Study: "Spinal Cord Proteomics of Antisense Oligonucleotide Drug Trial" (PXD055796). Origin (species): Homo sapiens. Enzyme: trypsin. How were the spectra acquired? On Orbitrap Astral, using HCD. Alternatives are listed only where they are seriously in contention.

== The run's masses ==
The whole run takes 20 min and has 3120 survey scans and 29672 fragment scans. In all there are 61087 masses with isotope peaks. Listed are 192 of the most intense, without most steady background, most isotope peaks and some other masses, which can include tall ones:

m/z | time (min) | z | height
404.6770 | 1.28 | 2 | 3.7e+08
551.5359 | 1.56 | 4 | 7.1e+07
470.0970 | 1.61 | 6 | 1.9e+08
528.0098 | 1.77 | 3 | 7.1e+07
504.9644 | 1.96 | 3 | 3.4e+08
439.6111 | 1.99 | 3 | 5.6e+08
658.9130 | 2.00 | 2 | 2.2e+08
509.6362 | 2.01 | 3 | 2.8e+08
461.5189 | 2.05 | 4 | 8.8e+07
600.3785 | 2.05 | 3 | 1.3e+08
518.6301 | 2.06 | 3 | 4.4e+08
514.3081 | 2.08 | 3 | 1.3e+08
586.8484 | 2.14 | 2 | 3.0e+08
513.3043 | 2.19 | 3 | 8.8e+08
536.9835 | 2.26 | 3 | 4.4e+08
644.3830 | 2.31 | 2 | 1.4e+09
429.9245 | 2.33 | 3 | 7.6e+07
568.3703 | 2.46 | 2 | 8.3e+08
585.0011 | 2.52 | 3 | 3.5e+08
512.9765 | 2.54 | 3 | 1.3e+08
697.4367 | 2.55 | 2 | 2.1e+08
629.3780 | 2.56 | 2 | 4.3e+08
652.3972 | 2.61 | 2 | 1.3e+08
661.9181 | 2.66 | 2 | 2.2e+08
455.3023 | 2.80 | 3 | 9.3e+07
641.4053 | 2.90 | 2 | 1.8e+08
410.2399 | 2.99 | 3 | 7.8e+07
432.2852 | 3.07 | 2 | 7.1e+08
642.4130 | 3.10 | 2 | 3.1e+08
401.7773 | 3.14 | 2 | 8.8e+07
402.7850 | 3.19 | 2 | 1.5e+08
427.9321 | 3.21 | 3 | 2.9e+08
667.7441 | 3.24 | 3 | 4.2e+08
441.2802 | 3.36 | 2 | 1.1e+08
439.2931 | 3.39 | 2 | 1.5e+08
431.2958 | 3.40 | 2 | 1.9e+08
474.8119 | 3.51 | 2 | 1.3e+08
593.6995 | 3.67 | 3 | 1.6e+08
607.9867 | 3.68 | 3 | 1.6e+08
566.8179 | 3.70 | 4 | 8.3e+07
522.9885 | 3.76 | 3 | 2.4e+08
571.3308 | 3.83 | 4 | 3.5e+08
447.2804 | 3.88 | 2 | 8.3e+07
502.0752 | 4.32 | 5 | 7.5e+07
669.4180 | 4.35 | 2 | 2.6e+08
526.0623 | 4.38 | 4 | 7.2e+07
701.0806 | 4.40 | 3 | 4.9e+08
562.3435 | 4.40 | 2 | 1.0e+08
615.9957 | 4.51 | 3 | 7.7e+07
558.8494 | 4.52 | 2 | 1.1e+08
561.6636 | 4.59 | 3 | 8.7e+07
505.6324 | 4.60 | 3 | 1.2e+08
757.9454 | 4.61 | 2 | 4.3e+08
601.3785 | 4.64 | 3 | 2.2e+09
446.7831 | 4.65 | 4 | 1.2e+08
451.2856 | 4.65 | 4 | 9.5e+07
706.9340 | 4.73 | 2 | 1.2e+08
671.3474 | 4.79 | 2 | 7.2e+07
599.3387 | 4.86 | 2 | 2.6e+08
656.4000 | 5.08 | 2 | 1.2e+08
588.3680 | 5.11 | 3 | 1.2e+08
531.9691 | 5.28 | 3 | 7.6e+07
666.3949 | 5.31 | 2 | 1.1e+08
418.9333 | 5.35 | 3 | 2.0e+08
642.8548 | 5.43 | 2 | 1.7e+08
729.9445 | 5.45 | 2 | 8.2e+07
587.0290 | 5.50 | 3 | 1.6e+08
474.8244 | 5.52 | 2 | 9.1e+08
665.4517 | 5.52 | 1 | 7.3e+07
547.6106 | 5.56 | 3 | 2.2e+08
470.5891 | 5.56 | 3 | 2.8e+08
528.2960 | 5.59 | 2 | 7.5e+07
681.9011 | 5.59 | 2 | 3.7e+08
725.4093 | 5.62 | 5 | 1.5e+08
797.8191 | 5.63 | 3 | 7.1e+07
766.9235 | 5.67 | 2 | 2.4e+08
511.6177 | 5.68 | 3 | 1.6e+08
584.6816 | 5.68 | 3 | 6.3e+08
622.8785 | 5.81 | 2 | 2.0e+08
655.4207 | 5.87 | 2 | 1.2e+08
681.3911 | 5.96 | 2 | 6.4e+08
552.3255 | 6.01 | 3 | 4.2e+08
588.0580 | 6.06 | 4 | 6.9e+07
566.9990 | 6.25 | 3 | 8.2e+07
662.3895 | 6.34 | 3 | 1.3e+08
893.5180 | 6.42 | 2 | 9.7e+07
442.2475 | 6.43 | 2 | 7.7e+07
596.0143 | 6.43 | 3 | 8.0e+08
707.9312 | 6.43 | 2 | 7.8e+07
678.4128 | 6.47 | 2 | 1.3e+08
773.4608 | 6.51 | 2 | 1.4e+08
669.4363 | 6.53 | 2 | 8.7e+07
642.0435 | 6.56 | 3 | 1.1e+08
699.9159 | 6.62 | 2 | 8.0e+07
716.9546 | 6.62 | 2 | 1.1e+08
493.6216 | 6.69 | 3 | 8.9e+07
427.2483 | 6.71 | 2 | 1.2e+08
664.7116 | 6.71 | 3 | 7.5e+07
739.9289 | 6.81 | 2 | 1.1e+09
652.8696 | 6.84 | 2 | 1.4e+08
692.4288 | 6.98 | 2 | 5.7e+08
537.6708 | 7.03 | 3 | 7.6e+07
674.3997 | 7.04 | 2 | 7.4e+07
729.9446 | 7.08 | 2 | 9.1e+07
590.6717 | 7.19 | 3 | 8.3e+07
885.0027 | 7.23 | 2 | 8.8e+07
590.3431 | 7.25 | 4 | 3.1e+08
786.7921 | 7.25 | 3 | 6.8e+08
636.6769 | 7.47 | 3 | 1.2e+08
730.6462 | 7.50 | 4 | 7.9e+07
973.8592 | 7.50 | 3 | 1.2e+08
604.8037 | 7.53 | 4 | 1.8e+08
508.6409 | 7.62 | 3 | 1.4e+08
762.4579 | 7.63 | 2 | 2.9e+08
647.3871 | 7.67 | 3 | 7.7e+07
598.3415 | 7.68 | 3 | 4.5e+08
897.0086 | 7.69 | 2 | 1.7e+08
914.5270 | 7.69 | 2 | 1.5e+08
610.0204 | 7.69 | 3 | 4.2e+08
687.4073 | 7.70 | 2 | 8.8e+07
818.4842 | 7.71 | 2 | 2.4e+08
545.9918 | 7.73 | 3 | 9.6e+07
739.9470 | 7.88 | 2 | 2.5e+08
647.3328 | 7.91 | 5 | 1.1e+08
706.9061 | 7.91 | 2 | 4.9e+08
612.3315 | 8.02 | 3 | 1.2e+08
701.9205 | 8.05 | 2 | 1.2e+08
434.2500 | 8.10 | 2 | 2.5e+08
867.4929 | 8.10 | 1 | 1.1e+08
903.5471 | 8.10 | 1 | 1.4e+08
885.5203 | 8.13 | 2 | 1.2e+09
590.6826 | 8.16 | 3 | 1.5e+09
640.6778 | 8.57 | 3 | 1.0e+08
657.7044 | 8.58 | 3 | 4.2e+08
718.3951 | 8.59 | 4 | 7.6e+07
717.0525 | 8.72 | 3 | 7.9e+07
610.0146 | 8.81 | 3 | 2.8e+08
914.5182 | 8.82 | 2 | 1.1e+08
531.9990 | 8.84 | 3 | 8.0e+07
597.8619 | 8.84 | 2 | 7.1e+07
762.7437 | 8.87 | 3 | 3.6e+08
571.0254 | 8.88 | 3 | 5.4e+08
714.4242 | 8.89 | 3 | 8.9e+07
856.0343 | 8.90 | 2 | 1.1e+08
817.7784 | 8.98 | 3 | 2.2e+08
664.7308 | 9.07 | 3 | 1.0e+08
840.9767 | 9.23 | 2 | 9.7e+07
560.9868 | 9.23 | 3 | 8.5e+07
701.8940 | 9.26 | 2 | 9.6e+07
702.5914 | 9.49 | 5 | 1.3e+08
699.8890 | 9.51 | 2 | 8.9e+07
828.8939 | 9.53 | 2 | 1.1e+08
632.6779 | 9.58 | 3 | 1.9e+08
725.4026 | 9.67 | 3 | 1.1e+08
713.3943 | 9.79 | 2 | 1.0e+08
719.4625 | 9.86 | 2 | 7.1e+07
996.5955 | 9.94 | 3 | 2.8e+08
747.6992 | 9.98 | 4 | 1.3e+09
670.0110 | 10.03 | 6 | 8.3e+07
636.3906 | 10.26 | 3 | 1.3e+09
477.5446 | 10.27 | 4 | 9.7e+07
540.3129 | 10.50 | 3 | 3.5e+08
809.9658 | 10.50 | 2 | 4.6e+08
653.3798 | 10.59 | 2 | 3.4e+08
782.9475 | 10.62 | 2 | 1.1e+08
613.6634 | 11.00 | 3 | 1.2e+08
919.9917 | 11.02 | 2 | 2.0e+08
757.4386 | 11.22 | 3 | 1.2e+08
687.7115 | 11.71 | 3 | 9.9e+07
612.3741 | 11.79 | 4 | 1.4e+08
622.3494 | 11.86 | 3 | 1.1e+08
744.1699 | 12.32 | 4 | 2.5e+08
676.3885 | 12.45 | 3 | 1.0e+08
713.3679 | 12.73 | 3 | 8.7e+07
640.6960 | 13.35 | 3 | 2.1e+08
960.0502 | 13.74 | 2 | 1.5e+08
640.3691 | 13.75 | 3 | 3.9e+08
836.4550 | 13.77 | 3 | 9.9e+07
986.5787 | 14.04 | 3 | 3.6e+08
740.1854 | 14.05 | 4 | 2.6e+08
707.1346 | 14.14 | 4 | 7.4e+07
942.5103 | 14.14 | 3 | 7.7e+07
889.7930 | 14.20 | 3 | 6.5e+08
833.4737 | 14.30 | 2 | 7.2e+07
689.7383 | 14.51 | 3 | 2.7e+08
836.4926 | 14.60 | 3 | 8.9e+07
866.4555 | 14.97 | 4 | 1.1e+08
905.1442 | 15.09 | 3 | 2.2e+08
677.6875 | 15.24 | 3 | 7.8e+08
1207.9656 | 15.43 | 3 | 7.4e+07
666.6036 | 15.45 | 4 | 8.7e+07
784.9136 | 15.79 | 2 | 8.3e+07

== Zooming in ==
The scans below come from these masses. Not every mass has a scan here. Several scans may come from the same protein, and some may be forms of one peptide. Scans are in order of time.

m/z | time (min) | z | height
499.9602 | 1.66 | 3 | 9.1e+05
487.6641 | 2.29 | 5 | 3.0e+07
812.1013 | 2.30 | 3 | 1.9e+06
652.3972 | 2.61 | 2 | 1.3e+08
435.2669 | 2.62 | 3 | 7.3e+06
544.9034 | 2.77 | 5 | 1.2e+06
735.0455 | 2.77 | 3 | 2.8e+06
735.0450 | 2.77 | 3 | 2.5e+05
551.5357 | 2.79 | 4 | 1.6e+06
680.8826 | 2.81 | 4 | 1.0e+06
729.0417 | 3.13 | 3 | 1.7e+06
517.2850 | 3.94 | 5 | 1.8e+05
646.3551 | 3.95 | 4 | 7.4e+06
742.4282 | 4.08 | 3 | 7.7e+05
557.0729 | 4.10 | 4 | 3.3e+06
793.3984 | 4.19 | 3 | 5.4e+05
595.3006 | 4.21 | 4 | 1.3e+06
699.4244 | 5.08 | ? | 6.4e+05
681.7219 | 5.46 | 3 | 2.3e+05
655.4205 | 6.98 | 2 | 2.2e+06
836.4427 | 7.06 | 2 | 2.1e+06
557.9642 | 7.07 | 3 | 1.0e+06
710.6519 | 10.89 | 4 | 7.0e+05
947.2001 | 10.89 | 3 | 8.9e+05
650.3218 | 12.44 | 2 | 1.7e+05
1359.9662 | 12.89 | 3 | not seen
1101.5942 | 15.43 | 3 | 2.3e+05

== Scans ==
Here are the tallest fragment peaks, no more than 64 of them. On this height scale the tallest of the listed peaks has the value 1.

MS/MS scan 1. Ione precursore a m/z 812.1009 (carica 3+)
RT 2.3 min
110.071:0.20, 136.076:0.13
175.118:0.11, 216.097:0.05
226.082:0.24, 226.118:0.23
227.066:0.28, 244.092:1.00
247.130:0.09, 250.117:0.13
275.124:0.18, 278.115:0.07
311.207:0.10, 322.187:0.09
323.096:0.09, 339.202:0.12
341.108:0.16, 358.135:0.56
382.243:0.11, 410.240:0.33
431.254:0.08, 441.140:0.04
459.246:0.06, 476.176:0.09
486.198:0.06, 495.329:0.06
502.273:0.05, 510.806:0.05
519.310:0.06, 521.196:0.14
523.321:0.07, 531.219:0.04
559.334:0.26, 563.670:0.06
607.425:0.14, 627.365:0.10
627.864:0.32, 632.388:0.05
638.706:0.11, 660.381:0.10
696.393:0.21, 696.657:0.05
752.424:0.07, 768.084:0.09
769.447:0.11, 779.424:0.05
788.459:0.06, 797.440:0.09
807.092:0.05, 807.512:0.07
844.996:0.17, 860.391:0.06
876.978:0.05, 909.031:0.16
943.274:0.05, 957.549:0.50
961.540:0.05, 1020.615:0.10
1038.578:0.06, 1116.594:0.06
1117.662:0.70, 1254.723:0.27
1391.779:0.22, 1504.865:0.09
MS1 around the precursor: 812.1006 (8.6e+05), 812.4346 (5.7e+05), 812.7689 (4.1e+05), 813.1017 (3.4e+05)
Ion assignments:
110.071	Imm-H
136.076	Imm-Y
175.118	y1+
216.097	a2+
226.082	b2-H2O+
226.118	internal-PGA
227.066	b2-NH3+
244.092	b2+
247.130	internal-HH-CO
250.117	internal-NY-CO
275.124	internal-HH
278.115	internal-NY
322.187	internal-AIH
339.202	internal-PGAI
341.108	b3-NH3+
358.135	b3+
410.240	internal-PGAIA
459.246	internal-AIHH
510.806	y6++
521.196	b4+
523.321	internal-PGAIAI
559.334	y7++
607.425	y2+
627.864	y8++
696.393	y9++
788.459	y11++
844.996	y12++
909.031	y14++
957.549	y15++
1020.615	y6+
1117.662	y7+
1254.723	y8+
1391.779	y9+
1504.865	y10+
Possible peptides: {"DQNYPGAIAIHHPNVAEK[TMTpro]R": "99%"}

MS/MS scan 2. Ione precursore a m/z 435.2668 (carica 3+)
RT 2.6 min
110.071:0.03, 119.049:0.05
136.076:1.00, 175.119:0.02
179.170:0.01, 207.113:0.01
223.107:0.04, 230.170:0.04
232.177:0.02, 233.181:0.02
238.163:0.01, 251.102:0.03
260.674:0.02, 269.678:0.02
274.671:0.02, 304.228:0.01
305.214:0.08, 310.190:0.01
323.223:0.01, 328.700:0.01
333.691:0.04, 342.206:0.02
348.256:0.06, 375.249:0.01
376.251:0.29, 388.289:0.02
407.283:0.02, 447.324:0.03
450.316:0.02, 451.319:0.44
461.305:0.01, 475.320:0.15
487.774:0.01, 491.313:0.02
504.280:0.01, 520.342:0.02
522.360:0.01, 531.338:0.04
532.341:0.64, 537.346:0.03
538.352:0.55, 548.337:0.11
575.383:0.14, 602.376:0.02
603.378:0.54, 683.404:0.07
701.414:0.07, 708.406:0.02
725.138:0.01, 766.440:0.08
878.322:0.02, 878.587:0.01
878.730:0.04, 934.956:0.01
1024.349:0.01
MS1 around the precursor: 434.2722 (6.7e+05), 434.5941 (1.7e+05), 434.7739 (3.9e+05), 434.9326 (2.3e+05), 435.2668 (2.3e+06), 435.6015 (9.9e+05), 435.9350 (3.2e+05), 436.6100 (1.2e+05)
Ion assignments:
136.076	Imm-Y
223.107	internal-YS-CO
251.102	internal-YS
260.674	y2-H2O++
269.678	y2++
305.214	whole tag
342.206	y3-H2O++
348.256	a1+
376.251	b1+
447.324	a2+
451.319	y1+
475.320	b2+
520.342	y2-H2O+
532.341	b3+
538.352	y2+
575.383	a4+
603.378	b4+
683.404	y3-H2O+
701.414	y3+
766.440	b5+
Possible peptides: {"[TMTpro]-AVGAYSK[TMTpro]": "99%"}

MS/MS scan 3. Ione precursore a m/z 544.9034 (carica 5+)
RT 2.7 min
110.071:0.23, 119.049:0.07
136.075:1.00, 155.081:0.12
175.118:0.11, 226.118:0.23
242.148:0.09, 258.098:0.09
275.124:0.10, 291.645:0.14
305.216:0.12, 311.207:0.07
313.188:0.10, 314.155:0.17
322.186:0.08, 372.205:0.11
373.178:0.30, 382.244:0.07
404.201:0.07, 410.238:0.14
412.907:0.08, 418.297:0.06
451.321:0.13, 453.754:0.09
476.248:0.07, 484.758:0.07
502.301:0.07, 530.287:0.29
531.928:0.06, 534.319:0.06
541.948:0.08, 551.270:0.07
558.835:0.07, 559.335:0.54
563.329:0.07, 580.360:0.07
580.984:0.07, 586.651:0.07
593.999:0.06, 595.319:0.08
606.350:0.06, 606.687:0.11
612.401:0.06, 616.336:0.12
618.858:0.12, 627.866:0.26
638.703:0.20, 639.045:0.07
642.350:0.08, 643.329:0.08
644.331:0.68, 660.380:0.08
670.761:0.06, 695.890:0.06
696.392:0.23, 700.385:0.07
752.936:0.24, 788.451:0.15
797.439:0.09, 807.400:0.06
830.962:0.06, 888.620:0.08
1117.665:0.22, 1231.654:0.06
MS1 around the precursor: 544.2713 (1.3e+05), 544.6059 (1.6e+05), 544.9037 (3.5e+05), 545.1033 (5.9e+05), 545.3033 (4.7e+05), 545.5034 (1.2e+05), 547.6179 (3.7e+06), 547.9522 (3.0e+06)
Relative to scan 1, this peptide measures about 286.20 Da heavier. Recurring here: that scan's y1+, y7+, y7++, y8++, y9++ and y11++. Moved by the same mass: scan 1's b2+ to 530.287, b3+ to 644.331, b4+ to 807.400.
Ion assignments:
110.071	Imm-H
136.075	Imm-Y
155.081	internal-PG
175.118	y1+
226.118	internal-PGA
242.148	internal-GAI
275.124	internal-HH
305.216	whole tag
313.188	internal-GAIA
322.186	internal-AIH
410.238	internal-PGAIA
502.301	y10+++
530.287	b2+
559.335	y7++
606.350	y14+++
606.687	y14+++ M+1
616.336	a3+
618.858	y8-H2O++
627.866	y8++
638.703	y15+++
644.331	b3+
696.392	y9++
752.936	y10++
788.451	y11++
807.400	b4+
1117.665	y7+
Possible peptides: {"[TMTpro]-D[Dehydrated]QNYPGAIAIHHPNVAEK[TMTpro]R": "90%"}

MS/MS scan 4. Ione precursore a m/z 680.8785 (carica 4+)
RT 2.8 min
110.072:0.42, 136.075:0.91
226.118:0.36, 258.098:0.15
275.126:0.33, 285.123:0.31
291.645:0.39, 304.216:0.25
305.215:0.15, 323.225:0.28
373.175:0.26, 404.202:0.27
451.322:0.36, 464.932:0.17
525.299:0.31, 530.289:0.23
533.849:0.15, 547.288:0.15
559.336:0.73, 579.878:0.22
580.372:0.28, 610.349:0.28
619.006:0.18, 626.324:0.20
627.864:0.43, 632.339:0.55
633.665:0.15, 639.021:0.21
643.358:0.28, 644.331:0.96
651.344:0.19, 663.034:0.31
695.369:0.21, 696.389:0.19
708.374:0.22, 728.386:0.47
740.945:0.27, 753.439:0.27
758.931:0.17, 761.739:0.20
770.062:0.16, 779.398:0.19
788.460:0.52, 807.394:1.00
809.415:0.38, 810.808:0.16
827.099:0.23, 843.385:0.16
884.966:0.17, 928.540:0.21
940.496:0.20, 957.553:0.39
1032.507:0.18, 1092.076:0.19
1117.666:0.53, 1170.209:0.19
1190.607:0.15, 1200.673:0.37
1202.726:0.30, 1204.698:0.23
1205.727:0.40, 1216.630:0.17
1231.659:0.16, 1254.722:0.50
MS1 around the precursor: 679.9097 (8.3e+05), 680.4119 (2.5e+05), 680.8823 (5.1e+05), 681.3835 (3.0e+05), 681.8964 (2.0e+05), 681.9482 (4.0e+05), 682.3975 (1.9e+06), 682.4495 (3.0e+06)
The same neutral mass as scan 3, in a different charge state and at about the same time. The peaks in common include that scan's b2+, b3+, b4+, y7+, y7++, y8++, y9++ and y11++.
Ion assignments:
110.072	Imm-H
136.075	Imm-Y
226.118	internal-PGA
304.216	y2++
305.215	whole tag
530.289	b2+
559.336	y7++
626.324	b3-H2O+
627.864	y8++
644.331	b3+
696.389	y9++
779.398	a4+
788.460	y11++
807.394	b4+
957.553	y15++
1032.507	b7+
1117.666	y7+
1216.630	b9+
1254.722	y8+
Possible peptides: {"[TMTpro]-D[Dehydrated]QNYPGAIAIHHPNVAEK[TMTpro]R": "90%"}

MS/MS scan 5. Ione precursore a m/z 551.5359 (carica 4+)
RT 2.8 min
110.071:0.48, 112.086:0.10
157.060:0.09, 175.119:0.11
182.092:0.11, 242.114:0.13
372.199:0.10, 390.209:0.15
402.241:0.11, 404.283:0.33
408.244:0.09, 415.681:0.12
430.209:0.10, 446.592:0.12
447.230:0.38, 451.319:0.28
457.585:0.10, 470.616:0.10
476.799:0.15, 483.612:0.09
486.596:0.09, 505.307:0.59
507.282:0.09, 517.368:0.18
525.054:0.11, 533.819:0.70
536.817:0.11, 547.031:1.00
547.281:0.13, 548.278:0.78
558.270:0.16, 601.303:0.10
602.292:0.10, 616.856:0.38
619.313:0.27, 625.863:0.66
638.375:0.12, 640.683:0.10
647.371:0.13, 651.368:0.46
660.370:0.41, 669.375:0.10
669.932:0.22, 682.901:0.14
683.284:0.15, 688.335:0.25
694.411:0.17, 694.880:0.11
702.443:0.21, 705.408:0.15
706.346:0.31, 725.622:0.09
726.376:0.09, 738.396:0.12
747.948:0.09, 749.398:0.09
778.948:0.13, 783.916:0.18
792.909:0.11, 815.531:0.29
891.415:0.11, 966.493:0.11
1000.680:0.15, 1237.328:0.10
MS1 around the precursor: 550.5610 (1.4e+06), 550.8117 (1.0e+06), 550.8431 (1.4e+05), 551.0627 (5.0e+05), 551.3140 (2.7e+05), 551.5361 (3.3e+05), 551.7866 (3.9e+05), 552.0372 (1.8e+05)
Ion assignments:
110.071	Imm-H
112.086	Imm-R-NH3
175.119	y1+
242.114	internal-GPS
372.199	y3-H2O+
390.209	y3+
404.283	b1+
430.209	y4-NH3+
447.230	y4+
476.799	b6++
505.307	b7++
517.368	b2+
533.819	b8++
547.031	p-H2O++++
547.281	p-NH3++++
548.278	y5+
601.303	y6-H2O+
602.292	y6-NH3+
616.856	b10-H2O++
619.313	y6+
625.863	b10++
660.370	b11-H2O++
669.375	b11++
688.335	y7-H2O+
702.443	b4+
706.346	y7+
749.398	b12++
792.909	b13++
815.531	b5+
891.415	y18-H2O++
Possible peptides: {"[TMTpro]-VLGQLHGGPSSC[Carbamidomethyl]SATGTNR": "99%"}

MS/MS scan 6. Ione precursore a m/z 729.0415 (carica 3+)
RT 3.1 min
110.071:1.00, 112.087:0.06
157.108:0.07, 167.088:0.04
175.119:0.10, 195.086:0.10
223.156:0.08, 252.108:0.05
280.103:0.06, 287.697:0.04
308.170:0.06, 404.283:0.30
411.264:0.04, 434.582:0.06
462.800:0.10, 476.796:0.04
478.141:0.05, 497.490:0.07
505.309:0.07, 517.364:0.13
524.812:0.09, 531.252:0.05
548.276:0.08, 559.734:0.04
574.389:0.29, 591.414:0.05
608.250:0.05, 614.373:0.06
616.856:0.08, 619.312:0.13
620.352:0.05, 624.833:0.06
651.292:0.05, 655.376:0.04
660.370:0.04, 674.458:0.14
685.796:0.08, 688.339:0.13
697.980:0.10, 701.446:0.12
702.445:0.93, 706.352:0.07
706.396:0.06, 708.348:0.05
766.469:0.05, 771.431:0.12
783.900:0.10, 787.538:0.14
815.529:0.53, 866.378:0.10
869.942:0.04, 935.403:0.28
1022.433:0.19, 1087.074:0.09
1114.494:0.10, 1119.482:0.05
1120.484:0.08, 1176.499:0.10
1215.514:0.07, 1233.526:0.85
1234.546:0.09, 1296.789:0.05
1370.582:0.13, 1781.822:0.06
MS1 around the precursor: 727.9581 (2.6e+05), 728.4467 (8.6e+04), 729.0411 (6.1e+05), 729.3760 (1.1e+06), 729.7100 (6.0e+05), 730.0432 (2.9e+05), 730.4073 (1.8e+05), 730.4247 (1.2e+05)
Against scan 5, this peptide measures about 18.01 Da lighter. Recurring here: that scan's b4+, b5+, b6++, b7++, y1+, y5+, y6+ and y7+. Shifted by that mass, divided by the ion's charge: that scan's b11++ to 660.370, b13++ to 783.900.
Ion assignments:
110.071	Imm-H
112.087	Imm-R-NH3
157.108	y1-H2O+
175.119	y1+
195.086	internal-HG
252.108	internal-HGG
308.170	internal-LHG
404.283	b1+
476.796	b6++
505.309	b7++
517.364	b2+
524.812	b8-H2O++
531.252	y5-NH3+
548.276	y5+
574.389	b3+
616.856	b10-H2O++
619.312	y6+
660.370	b11++
685.796	y14++
688.339	y7-H2O+
702.445	b4+
706.352	y7+
783.900	b13++
787.538	a5+
815.529	b5+
866.378	y8+
869.942	b15++
935.403	y9+
1022.433	y10+
1119.482	y11+
1176.499	y12+
1215.514	y13-H2O+
1233.526	y13+
1370.582	y14+
1781.822	y18+
Possible peptides: {"[TMTpro]-VLGQLHGGPSS[Dehydrated]C[Carbamidomethyl]SATGTNR": "65%", "[TMTpro]-VLGQLHGGPS[Dehydrated]SC[Carbamidomethyl]SATGTNR": "25%"}
These differ only in where the modification sits.

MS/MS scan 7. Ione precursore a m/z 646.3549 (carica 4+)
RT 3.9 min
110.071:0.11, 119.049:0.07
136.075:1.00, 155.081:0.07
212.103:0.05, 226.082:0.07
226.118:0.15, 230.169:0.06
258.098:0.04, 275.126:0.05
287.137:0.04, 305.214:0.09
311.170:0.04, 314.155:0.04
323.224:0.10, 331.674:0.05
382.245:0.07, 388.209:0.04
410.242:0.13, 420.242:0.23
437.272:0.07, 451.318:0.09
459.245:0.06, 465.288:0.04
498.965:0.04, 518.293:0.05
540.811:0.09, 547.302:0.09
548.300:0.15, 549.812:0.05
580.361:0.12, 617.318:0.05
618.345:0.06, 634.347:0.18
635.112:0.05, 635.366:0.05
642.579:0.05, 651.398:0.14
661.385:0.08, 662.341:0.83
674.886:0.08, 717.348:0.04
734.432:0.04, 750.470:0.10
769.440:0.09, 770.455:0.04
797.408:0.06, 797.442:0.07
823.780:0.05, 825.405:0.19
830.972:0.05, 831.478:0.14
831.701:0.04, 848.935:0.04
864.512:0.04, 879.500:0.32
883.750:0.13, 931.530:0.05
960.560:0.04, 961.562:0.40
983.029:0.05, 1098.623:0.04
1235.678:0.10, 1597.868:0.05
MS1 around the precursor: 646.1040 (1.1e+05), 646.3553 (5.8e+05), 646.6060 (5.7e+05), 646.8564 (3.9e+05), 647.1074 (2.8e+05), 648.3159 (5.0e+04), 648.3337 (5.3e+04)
Ion assignments:
110.071	Imm-H
136.075	Imm-Y
155.081	internal-PG
212.103	internal-PN
226.118	internal-PGA
275.126	internal-HH
305.214	whole tag
311.170	internal-PNV
388.209	internal-IHH
410.242	internal-PGAIA
420.242	b1+
451.318	y1+
459.245	internal-AIHH
540.811	y7-H2O++
548.300	b2+
549.812	y7++
580.361	y2+
618.345	y8++
634.347	a3+
651.398	y3+
662.341	b3+
674.886	y9++
750.470	y4+
797.408	a4+
825.405	b4+
830.972	y13++
864.512	y5+
879.500	y14++
961.562	y6+
1098.623	y7+
1235.678	y8+
Possible peptides: {"[TMTpro]-DQNYPGAIAIHHPNVAEK[TMTpro]": "99%"}

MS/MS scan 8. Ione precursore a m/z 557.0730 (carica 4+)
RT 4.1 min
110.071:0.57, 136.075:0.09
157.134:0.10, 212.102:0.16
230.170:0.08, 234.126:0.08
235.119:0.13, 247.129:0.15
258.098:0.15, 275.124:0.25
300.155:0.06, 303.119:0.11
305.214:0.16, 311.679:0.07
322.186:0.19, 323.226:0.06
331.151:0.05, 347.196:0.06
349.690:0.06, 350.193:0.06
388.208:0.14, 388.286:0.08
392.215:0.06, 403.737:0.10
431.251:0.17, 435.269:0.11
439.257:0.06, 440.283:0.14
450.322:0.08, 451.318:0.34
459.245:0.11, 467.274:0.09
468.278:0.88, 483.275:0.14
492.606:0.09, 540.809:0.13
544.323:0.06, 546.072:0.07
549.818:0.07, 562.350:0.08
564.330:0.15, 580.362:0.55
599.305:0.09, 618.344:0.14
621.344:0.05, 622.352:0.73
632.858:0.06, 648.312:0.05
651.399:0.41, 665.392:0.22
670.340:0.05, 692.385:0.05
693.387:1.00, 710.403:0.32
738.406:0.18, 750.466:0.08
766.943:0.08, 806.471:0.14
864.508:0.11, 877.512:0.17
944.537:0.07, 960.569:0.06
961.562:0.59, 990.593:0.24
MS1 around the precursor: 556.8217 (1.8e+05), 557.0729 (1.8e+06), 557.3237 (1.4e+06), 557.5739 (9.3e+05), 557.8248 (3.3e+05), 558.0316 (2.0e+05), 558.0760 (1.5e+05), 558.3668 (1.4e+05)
Relative to scan 7, this peptide measures about 357.13 Da lighter. Shared peaks include scan 7's y1+, y2+, y3+, y4+, y5+, y6+, y7++ and y8++. Shifted by that mass: that scan's b4+ to 468.278 (b1+ here).
Ion assignments:
110.071	Imm-H
136.075	Imm-Y
212.102	internal-PN
235.119	internal-HP
247.129	internal-HH-CO
275.124	internal-HH
300.155	internal-VAE
305.214	whole tag
322.186	internal-AIH
388.208	internal-IHH
435.269	internal-IAIH
440.283	a1+
451.318	y1+
459.245	internal-AIHH
468.278	b1+
492.606	b11+++
540.809	y7-H2O++
549.818	y7++
562.350	y2-H2O+
564.330	b8++
580.362	y2+
618.344	y8++
622.352	b3+
632.858	b9++
651.399	y3+
665.392	a4+
693.387	b4+
710.403	y10++
738.406	b11++
750.466	y4+
766.943	y11++
806.471	b5+
864.508	y5+
877.512	b6+
944.537	y6-NH3+
961.562	y6+
990.593	b7+
Possible peptides: {"[TMTpro]-YPGAIAIHHPNVAEK[TMTpro]": "99%"}

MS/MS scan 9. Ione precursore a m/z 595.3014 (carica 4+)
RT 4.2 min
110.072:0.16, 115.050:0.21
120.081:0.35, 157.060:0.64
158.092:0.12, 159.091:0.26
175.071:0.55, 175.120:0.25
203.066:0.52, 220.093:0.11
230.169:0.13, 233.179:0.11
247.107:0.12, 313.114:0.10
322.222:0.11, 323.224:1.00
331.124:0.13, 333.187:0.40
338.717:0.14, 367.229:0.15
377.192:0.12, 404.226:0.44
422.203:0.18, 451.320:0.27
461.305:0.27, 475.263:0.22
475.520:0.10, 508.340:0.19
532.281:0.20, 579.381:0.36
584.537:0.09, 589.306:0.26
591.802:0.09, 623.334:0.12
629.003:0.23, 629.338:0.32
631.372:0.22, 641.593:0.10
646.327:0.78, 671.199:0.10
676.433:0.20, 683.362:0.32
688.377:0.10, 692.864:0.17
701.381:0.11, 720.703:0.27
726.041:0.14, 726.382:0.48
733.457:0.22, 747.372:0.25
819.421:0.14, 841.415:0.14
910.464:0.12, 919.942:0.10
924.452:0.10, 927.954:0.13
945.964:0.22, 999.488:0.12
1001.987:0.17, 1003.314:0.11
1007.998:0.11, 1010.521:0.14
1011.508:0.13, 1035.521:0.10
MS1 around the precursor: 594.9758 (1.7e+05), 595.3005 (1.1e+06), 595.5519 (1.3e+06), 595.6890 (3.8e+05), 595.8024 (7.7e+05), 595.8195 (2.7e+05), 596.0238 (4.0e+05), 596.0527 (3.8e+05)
Ion assignments:
120.081	Imm-F
158.092	y1-NH3+
159.091	Imm-W
175.120	y1+
333.187	y3+
377.192	internal-YGR
404.226	y4+
475.263	y5+
532.281	y6+
589.306	y7+
629.338	b8++
646.327	y8+
747.372	y9+
927.954	y18-NH3++
1011.508	b6+
Possible peptides: {"[TMTpro]-SDQYGRVFTSWTGGGAAASR": "99%"}

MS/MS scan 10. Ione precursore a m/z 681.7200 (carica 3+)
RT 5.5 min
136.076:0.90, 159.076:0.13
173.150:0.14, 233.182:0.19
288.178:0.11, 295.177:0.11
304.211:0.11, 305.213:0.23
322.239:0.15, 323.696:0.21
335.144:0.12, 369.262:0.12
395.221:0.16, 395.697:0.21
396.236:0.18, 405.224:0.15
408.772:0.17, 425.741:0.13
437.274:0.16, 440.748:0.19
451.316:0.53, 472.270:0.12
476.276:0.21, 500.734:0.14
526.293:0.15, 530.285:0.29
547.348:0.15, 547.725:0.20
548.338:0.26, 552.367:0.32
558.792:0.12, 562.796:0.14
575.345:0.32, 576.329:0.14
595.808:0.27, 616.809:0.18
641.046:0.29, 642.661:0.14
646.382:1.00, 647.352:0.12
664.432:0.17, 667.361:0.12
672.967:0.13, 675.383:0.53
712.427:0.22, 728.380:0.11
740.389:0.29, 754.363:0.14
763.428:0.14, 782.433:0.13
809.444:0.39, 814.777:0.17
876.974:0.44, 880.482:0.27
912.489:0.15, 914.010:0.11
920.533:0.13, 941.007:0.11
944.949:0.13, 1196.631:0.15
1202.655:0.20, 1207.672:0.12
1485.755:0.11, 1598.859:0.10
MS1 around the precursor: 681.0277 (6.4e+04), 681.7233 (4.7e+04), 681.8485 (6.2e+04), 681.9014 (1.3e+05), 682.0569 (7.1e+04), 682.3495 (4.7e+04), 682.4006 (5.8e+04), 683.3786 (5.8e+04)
Ion assignments:
136.076	Imm-Y
305.213	whole tag
451.316	y1+
476.276	b2+
547.348	a3+
548.338	y2+
575.345	b3+
646.382	b4+
809.444	b5+
880.482	b6+
Possible peptides: {"[TMTpro]-GNVAYATSTGGIVN[Ammonia-loss]K[TMTpro]": "45%"}

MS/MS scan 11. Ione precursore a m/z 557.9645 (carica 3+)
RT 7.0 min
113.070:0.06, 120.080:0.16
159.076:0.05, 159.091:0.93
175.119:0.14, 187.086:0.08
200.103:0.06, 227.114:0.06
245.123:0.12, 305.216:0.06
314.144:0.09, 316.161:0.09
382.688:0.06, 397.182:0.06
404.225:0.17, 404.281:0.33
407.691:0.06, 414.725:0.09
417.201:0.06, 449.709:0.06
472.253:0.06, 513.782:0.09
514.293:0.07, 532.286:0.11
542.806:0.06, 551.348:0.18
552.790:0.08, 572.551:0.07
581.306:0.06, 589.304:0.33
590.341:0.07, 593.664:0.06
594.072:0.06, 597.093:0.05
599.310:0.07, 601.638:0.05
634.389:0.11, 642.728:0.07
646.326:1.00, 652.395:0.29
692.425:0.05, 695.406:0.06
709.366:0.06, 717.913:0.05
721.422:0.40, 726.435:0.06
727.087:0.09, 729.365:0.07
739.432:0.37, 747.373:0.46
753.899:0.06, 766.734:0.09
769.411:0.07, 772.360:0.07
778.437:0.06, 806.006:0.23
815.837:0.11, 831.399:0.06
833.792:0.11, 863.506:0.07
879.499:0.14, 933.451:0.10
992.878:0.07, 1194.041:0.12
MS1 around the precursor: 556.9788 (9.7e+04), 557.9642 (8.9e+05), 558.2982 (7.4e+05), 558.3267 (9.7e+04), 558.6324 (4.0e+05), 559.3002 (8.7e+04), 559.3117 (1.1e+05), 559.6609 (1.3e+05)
Against scan 9, the neutral mass is about 706.30 Da lighter. Shared peaks include scan 9's y1+, y4+, y6+, y7+, y8+ and y9+.
Ion assignments:
120.080	Imm-F
159.076	internal-TG
159.091	Imm-W
175.119	y1+
200.103	internal-GAA
245.123	y2-NH3+
305.216	whole tag
316.161	y3-NH3+
404.225	y4+
404.281	b1+
532.286	y6+
551.348	b2+
589.304	y7+
634.389	b3-H2O+
646.326	y8+
652.395	b3+
721.422	b4-H2O+
729.365	y9-H2O+
739.432	b4+
747.373	y9+
933.451	y10+
Possible peptides: {"[TMTpro]-VFTSWTGGGAAASR": "99%"}

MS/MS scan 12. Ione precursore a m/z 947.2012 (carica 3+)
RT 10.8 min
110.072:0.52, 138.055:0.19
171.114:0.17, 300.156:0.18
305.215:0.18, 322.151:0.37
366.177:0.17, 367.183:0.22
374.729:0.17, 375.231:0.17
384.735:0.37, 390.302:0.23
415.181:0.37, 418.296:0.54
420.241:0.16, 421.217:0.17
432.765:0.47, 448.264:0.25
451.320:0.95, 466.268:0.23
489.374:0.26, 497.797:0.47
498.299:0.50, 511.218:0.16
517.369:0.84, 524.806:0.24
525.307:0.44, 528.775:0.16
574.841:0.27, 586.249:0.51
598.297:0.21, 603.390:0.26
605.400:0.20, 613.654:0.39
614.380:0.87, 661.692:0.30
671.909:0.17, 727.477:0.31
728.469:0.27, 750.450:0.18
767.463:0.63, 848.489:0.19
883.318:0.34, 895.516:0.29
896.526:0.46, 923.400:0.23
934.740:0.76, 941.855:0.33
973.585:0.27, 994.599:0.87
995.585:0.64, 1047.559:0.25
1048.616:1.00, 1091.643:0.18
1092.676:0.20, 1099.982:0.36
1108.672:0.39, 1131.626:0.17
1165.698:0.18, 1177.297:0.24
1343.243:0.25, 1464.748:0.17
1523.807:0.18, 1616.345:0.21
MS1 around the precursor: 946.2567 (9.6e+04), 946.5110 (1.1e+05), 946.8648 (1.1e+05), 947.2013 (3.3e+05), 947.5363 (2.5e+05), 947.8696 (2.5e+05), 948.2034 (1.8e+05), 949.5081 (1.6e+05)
Ion assignments:
110.072	Imm-H
300.156	internal-IGE
305.215	whole tag
322.151	internal-PSH
390.302	a1+
415.181	internal-IGED
418.296	b1+
421.217	internal-VPSH
432.765	y4++
451.320	y1+
489.374	a2+
517.369	b2+
524.806	y6++
598.297	internal-PSHLY
614.380	y2+
727.477	y3+
767.463	b4+
895.516	b5+
994.599	b6+
1048.616	y6+
Possible peptides: {"[TMTpro]-IVSYQVIGEDNVAVPSHLYK[TMTpro]": "99%"}

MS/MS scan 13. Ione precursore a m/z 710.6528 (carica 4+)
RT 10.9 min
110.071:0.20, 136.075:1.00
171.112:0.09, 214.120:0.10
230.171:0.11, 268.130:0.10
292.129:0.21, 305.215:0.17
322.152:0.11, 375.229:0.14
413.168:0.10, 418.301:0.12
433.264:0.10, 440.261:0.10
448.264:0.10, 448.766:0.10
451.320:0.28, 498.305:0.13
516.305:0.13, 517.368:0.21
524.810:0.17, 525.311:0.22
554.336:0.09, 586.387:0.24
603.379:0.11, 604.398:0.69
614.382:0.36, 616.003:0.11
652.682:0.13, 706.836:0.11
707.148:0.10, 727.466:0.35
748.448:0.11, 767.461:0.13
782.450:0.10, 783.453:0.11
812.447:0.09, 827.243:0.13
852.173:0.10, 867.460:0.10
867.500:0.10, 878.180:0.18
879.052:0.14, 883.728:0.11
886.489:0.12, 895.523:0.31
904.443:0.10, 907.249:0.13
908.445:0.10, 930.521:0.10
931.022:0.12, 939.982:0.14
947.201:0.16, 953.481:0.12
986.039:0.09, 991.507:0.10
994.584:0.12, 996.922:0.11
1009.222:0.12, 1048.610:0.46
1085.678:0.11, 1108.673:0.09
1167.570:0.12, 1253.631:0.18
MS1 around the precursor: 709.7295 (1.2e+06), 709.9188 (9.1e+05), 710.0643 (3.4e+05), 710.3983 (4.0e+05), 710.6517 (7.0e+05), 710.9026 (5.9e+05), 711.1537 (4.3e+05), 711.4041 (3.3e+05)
The same neutral mass as scan 12, at another charge and at about the same time. Recurring here: scan 12's b4+, b5+, b6+, y1+, y2+, y3+, y6+ and y6++.
Ion assignments:
110.071	Imm-H
136.075	Imm-Y
171.112	internal-IG
214.120	internal-NV
292.129	internal-YQ
305.215	whole tag
322.152	internal-PSH
418.301	b1+
451.320	y1+
517.368	b2+
524.810	y6++
525.311	y6++ M+1
586.387	b3-H2O+
604.398	b3+
614.382	y2+
616.003	y14+++
727.466	y3+
767.461	b4+
895.523	b5+
947.201	p+++
994.584	b6+
1048.610	y6+
Possible peptides: {"[TMTpro]-IVSYQVIGEDNVAVPSHLYK[TMTpro]": "99%"}

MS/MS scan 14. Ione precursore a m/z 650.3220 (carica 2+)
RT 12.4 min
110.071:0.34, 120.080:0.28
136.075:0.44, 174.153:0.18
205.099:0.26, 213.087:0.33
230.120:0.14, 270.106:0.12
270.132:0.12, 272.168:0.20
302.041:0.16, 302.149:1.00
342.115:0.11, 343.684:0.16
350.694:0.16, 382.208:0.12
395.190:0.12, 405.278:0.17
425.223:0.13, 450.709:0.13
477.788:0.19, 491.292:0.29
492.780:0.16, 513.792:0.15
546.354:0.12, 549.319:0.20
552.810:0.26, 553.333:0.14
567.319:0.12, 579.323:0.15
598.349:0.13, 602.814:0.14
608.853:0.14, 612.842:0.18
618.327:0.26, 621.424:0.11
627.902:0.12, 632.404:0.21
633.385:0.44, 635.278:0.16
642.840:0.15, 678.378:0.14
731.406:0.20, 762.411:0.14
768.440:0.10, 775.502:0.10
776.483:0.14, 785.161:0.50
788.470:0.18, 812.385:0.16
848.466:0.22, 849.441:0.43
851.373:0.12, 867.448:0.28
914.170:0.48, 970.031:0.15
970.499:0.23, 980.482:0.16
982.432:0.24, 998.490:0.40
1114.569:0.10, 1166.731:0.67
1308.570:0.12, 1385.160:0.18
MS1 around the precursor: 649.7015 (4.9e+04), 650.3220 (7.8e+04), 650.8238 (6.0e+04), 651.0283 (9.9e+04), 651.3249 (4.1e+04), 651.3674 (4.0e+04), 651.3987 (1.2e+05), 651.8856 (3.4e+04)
Ion assignments:
205.099	y1+
302.149	y2+
491.292	b1+
762.411	b4-H2O+
849.441	b5-H2O+
867.448	b5+
970.499	a6+
980.482	b6-H2O+
998.490	b6+
Possible peptides: {"[TMTpro]-WTSTSMPW": "95%"}

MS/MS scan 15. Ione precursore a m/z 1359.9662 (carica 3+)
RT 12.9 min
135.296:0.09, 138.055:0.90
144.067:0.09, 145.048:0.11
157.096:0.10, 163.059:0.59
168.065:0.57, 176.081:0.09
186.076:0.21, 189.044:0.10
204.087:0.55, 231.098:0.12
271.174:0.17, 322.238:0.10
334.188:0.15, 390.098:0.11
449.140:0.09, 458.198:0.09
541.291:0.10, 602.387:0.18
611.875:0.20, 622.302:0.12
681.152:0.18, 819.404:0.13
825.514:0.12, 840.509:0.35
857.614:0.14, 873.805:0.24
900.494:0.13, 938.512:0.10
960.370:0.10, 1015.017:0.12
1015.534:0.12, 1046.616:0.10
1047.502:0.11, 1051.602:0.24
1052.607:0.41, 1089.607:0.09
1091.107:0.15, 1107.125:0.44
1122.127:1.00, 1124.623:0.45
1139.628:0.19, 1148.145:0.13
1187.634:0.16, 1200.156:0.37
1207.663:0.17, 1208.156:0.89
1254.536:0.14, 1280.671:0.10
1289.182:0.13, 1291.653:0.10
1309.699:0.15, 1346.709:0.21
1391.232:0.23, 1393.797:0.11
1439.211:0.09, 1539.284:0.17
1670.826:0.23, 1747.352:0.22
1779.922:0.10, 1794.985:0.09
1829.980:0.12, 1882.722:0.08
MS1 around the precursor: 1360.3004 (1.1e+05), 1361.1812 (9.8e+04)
Ion assignments:
138.055	ox HexNAc fragment
144.067	ox HexNAc fragment
168.065	ox HexNAc-2H2O
186.076	ox HexNAc-H2O
204.087	ox HexNAc
840.509	y7+
1046.616	b7+
1051.602	y9+
1052.607	y9+ M+1
1208.156	Y1++
1280.671	y11+
1309.699	Y2++
Possible peptides: {"[TMTpro]-N[Glycan:HexNAc2Hex9]VTTVLNDPNPIWLVGR picked at isotope +1": "90%"}

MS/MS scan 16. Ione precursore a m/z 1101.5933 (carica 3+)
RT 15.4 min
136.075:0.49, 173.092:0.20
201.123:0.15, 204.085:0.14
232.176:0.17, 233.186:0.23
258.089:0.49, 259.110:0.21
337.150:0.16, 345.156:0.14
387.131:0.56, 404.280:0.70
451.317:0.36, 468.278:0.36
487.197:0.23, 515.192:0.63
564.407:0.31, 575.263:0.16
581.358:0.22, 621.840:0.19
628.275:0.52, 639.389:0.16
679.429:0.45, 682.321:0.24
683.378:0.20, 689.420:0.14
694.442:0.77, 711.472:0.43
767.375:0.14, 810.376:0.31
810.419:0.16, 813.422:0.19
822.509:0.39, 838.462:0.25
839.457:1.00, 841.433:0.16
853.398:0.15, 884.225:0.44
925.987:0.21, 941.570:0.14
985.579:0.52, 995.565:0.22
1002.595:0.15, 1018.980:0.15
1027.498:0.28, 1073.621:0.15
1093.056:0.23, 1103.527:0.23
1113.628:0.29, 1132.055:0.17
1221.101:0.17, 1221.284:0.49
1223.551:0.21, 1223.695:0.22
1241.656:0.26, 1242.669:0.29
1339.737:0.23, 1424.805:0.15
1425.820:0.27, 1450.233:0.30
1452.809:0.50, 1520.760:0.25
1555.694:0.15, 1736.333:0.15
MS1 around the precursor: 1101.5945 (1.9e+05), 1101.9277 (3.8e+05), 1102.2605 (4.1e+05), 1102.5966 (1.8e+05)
Ion assignments:
136.075	Imm-Y
345.156	internal-ALC[Carbamidomethyl]
387.131	internal-PC[Carbamidomethyl]E
451.317	y1+
468.278	b1+
515.192	internal-PC[Carbamidomethyl]EQ
564.407	y2+
581.358	b2+
628.275	internal-PC[Carbamidomethyl]EQL
679.429	y3+
694.442	b3+
822.509	b4+
839.457	y4+
925.987	y13++
985.579	b5+
1113.628	b6+
1223.695	y8+
1242.669	b7+
1339.737	b8+
1424.805	a9+
1452.809	b9+
Possible peptides: {"[TMTpro]-YLLQYQEPIPC[Carbamidomethyl]EQLVTALC[Carbamidomethyl]DIK[TMTpro]": "99%"}

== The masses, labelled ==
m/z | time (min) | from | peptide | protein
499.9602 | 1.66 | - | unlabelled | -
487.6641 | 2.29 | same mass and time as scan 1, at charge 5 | DQNYPGAIAIHHPNVAEK[TMTpro]R | Protease 1 (P15636) of Achromobacter lyticus, a contaminant
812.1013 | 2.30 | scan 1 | DQNYPGAIAIHHPNVAEK[TMTpro]R | Protease 1 (P15636) of Achromobacter lyticus, a contaminant
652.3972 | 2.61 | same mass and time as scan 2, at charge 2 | [TMTpro]-AVGAYSK[TMTpro] | Protease 1 (P15636) of Achromobacter lyticus, a contaminant
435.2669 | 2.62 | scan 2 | [TMTpro]-AVGAYSK[TMTpro] | Protease 1 (P15636) of Achromobacter lyticus, a contaminant
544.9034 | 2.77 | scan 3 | [TMTpro]-D[Dehydrated]QNYPGAIAIHHPNVAEK[TMTpro]R | Protease 1 (P15636) of Achromobacter lyticus, a contaminant
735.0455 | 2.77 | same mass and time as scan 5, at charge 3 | [TMTpro]-VLGQLHGGPSSC[Carbamidomethyl]SATGTNR | Protease 1 (P15636) of Achromobacter lyticus, a contaminant
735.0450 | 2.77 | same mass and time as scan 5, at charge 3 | [TMTpro]-VLGQLHGGPSSC[Carbamidomethyl]SATGTNR | Protease 1 (P15636) of Achromobacter lyticus, a contaminant
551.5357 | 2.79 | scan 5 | [TMTpro]-VLGQLHGGPSSC[Carbamidomethyl]SATGTNR | Protease 1 (P15636) of Achromobacter lyticus, a contaminant
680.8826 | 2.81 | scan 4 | [TMTpro]-D[Dehydrated]QNYPGAIAIHHPNVAEK[TMTpro]R | Protease 1 (P15636) of Achromobacter lyticus, a contaminant
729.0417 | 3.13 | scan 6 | [TMTpro]-VLGQLHGGPSS[Dehydrated]C[Carbamidomethyl]SATGTNR (site uncertain) | Protease 1 (P15636) of Achromobacter lyticus, a contaminant
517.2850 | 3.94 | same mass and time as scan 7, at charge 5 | [TMTpro]-DQNYPGAIAIHHPNVAEK[TMTpro] | Protease 1 (P15636) of Achromobacter lyticus, a contaminant
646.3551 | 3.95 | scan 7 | [TMTpro]-DQNYPGAIAIHHPNVAEK[TMTpro] | Protease 1 (P15636) of Achromobacter lyticus, a contaminant
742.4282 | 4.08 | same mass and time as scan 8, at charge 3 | [TMTpro]-YPGAIAIHHPNVAEK[TMTpro] | Protease 1 (P15636) of Achromobacter lyticus, a contaminant
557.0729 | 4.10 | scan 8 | [TMTpro]-YPGAIAIHHPNVAEK[TMTpro] | Protease 1 (P15636) of Achromobacter lyticus, a contaminant
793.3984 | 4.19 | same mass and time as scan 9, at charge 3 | [TMTpro]-SDQYGRVFTSWTGGGAAASR | Protease 1 (P15636) of Achromobacter lyticus, a contaminant
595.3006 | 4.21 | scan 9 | [TMTpro]-SDQYGRVFTSWTGGGAAASR | Protease 1 (P15636) of Achromobacter lyticus, a contaminant
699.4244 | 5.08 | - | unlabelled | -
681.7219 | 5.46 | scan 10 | [TMTpro]-GNVAYATSTGGIVN[Ammonia-loss]K[TMTpro] (only a guess) | ASRGL1, if the peptide is right
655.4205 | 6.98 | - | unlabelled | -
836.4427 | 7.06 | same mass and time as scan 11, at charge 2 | [TMTpro]-VFTSWTGGGAAASR | Protease 1 (P15636) of Achromobacter lyticus, a contaminant
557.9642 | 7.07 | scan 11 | [TMTpro]-VFTSWTGGGAAASR | Protease 1 (P15636) of Achromobacter lyticus, a contaminant
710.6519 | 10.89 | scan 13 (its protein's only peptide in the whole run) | [TMTpro]-IVSYQVIGEDNVAVPSHLYK[TMTpro] | EXOG (rests on one peptide)
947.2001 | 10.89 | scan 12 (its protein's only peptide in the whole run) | [TMTpro]-IVSYQVIGEDNVAVPSHLYK[TMTpro] | EXOG (rests on one peptide)
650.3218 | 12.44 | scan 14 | [TMTpro]-WTSTSMPW | ASRGL1
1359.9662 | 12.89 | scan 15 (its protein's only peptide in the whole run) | [TMTpro]-N[Glycan:HexNAc2Hex9]VTTVLNDPNPIWLVGR picked at isotope +1 | TMEM231 (rests on one peptide)
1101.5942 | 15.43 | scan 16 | [TMTpro]-YLLQYQEPIPC[Carbamidomethyl]EQLVTALC[Carbamidomethyl]DIK[TMTpro] | PSMA4

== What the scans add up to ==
- Scans 1, 2, 3, 4, 5, 6, 7, 8, 9 and 11: 7 peptides of Protease 1 (P15636, Achromobacter lyticus), a common contaminant. These scans cover residues 229-235, 343-361 and 410-448 of its 653 residues.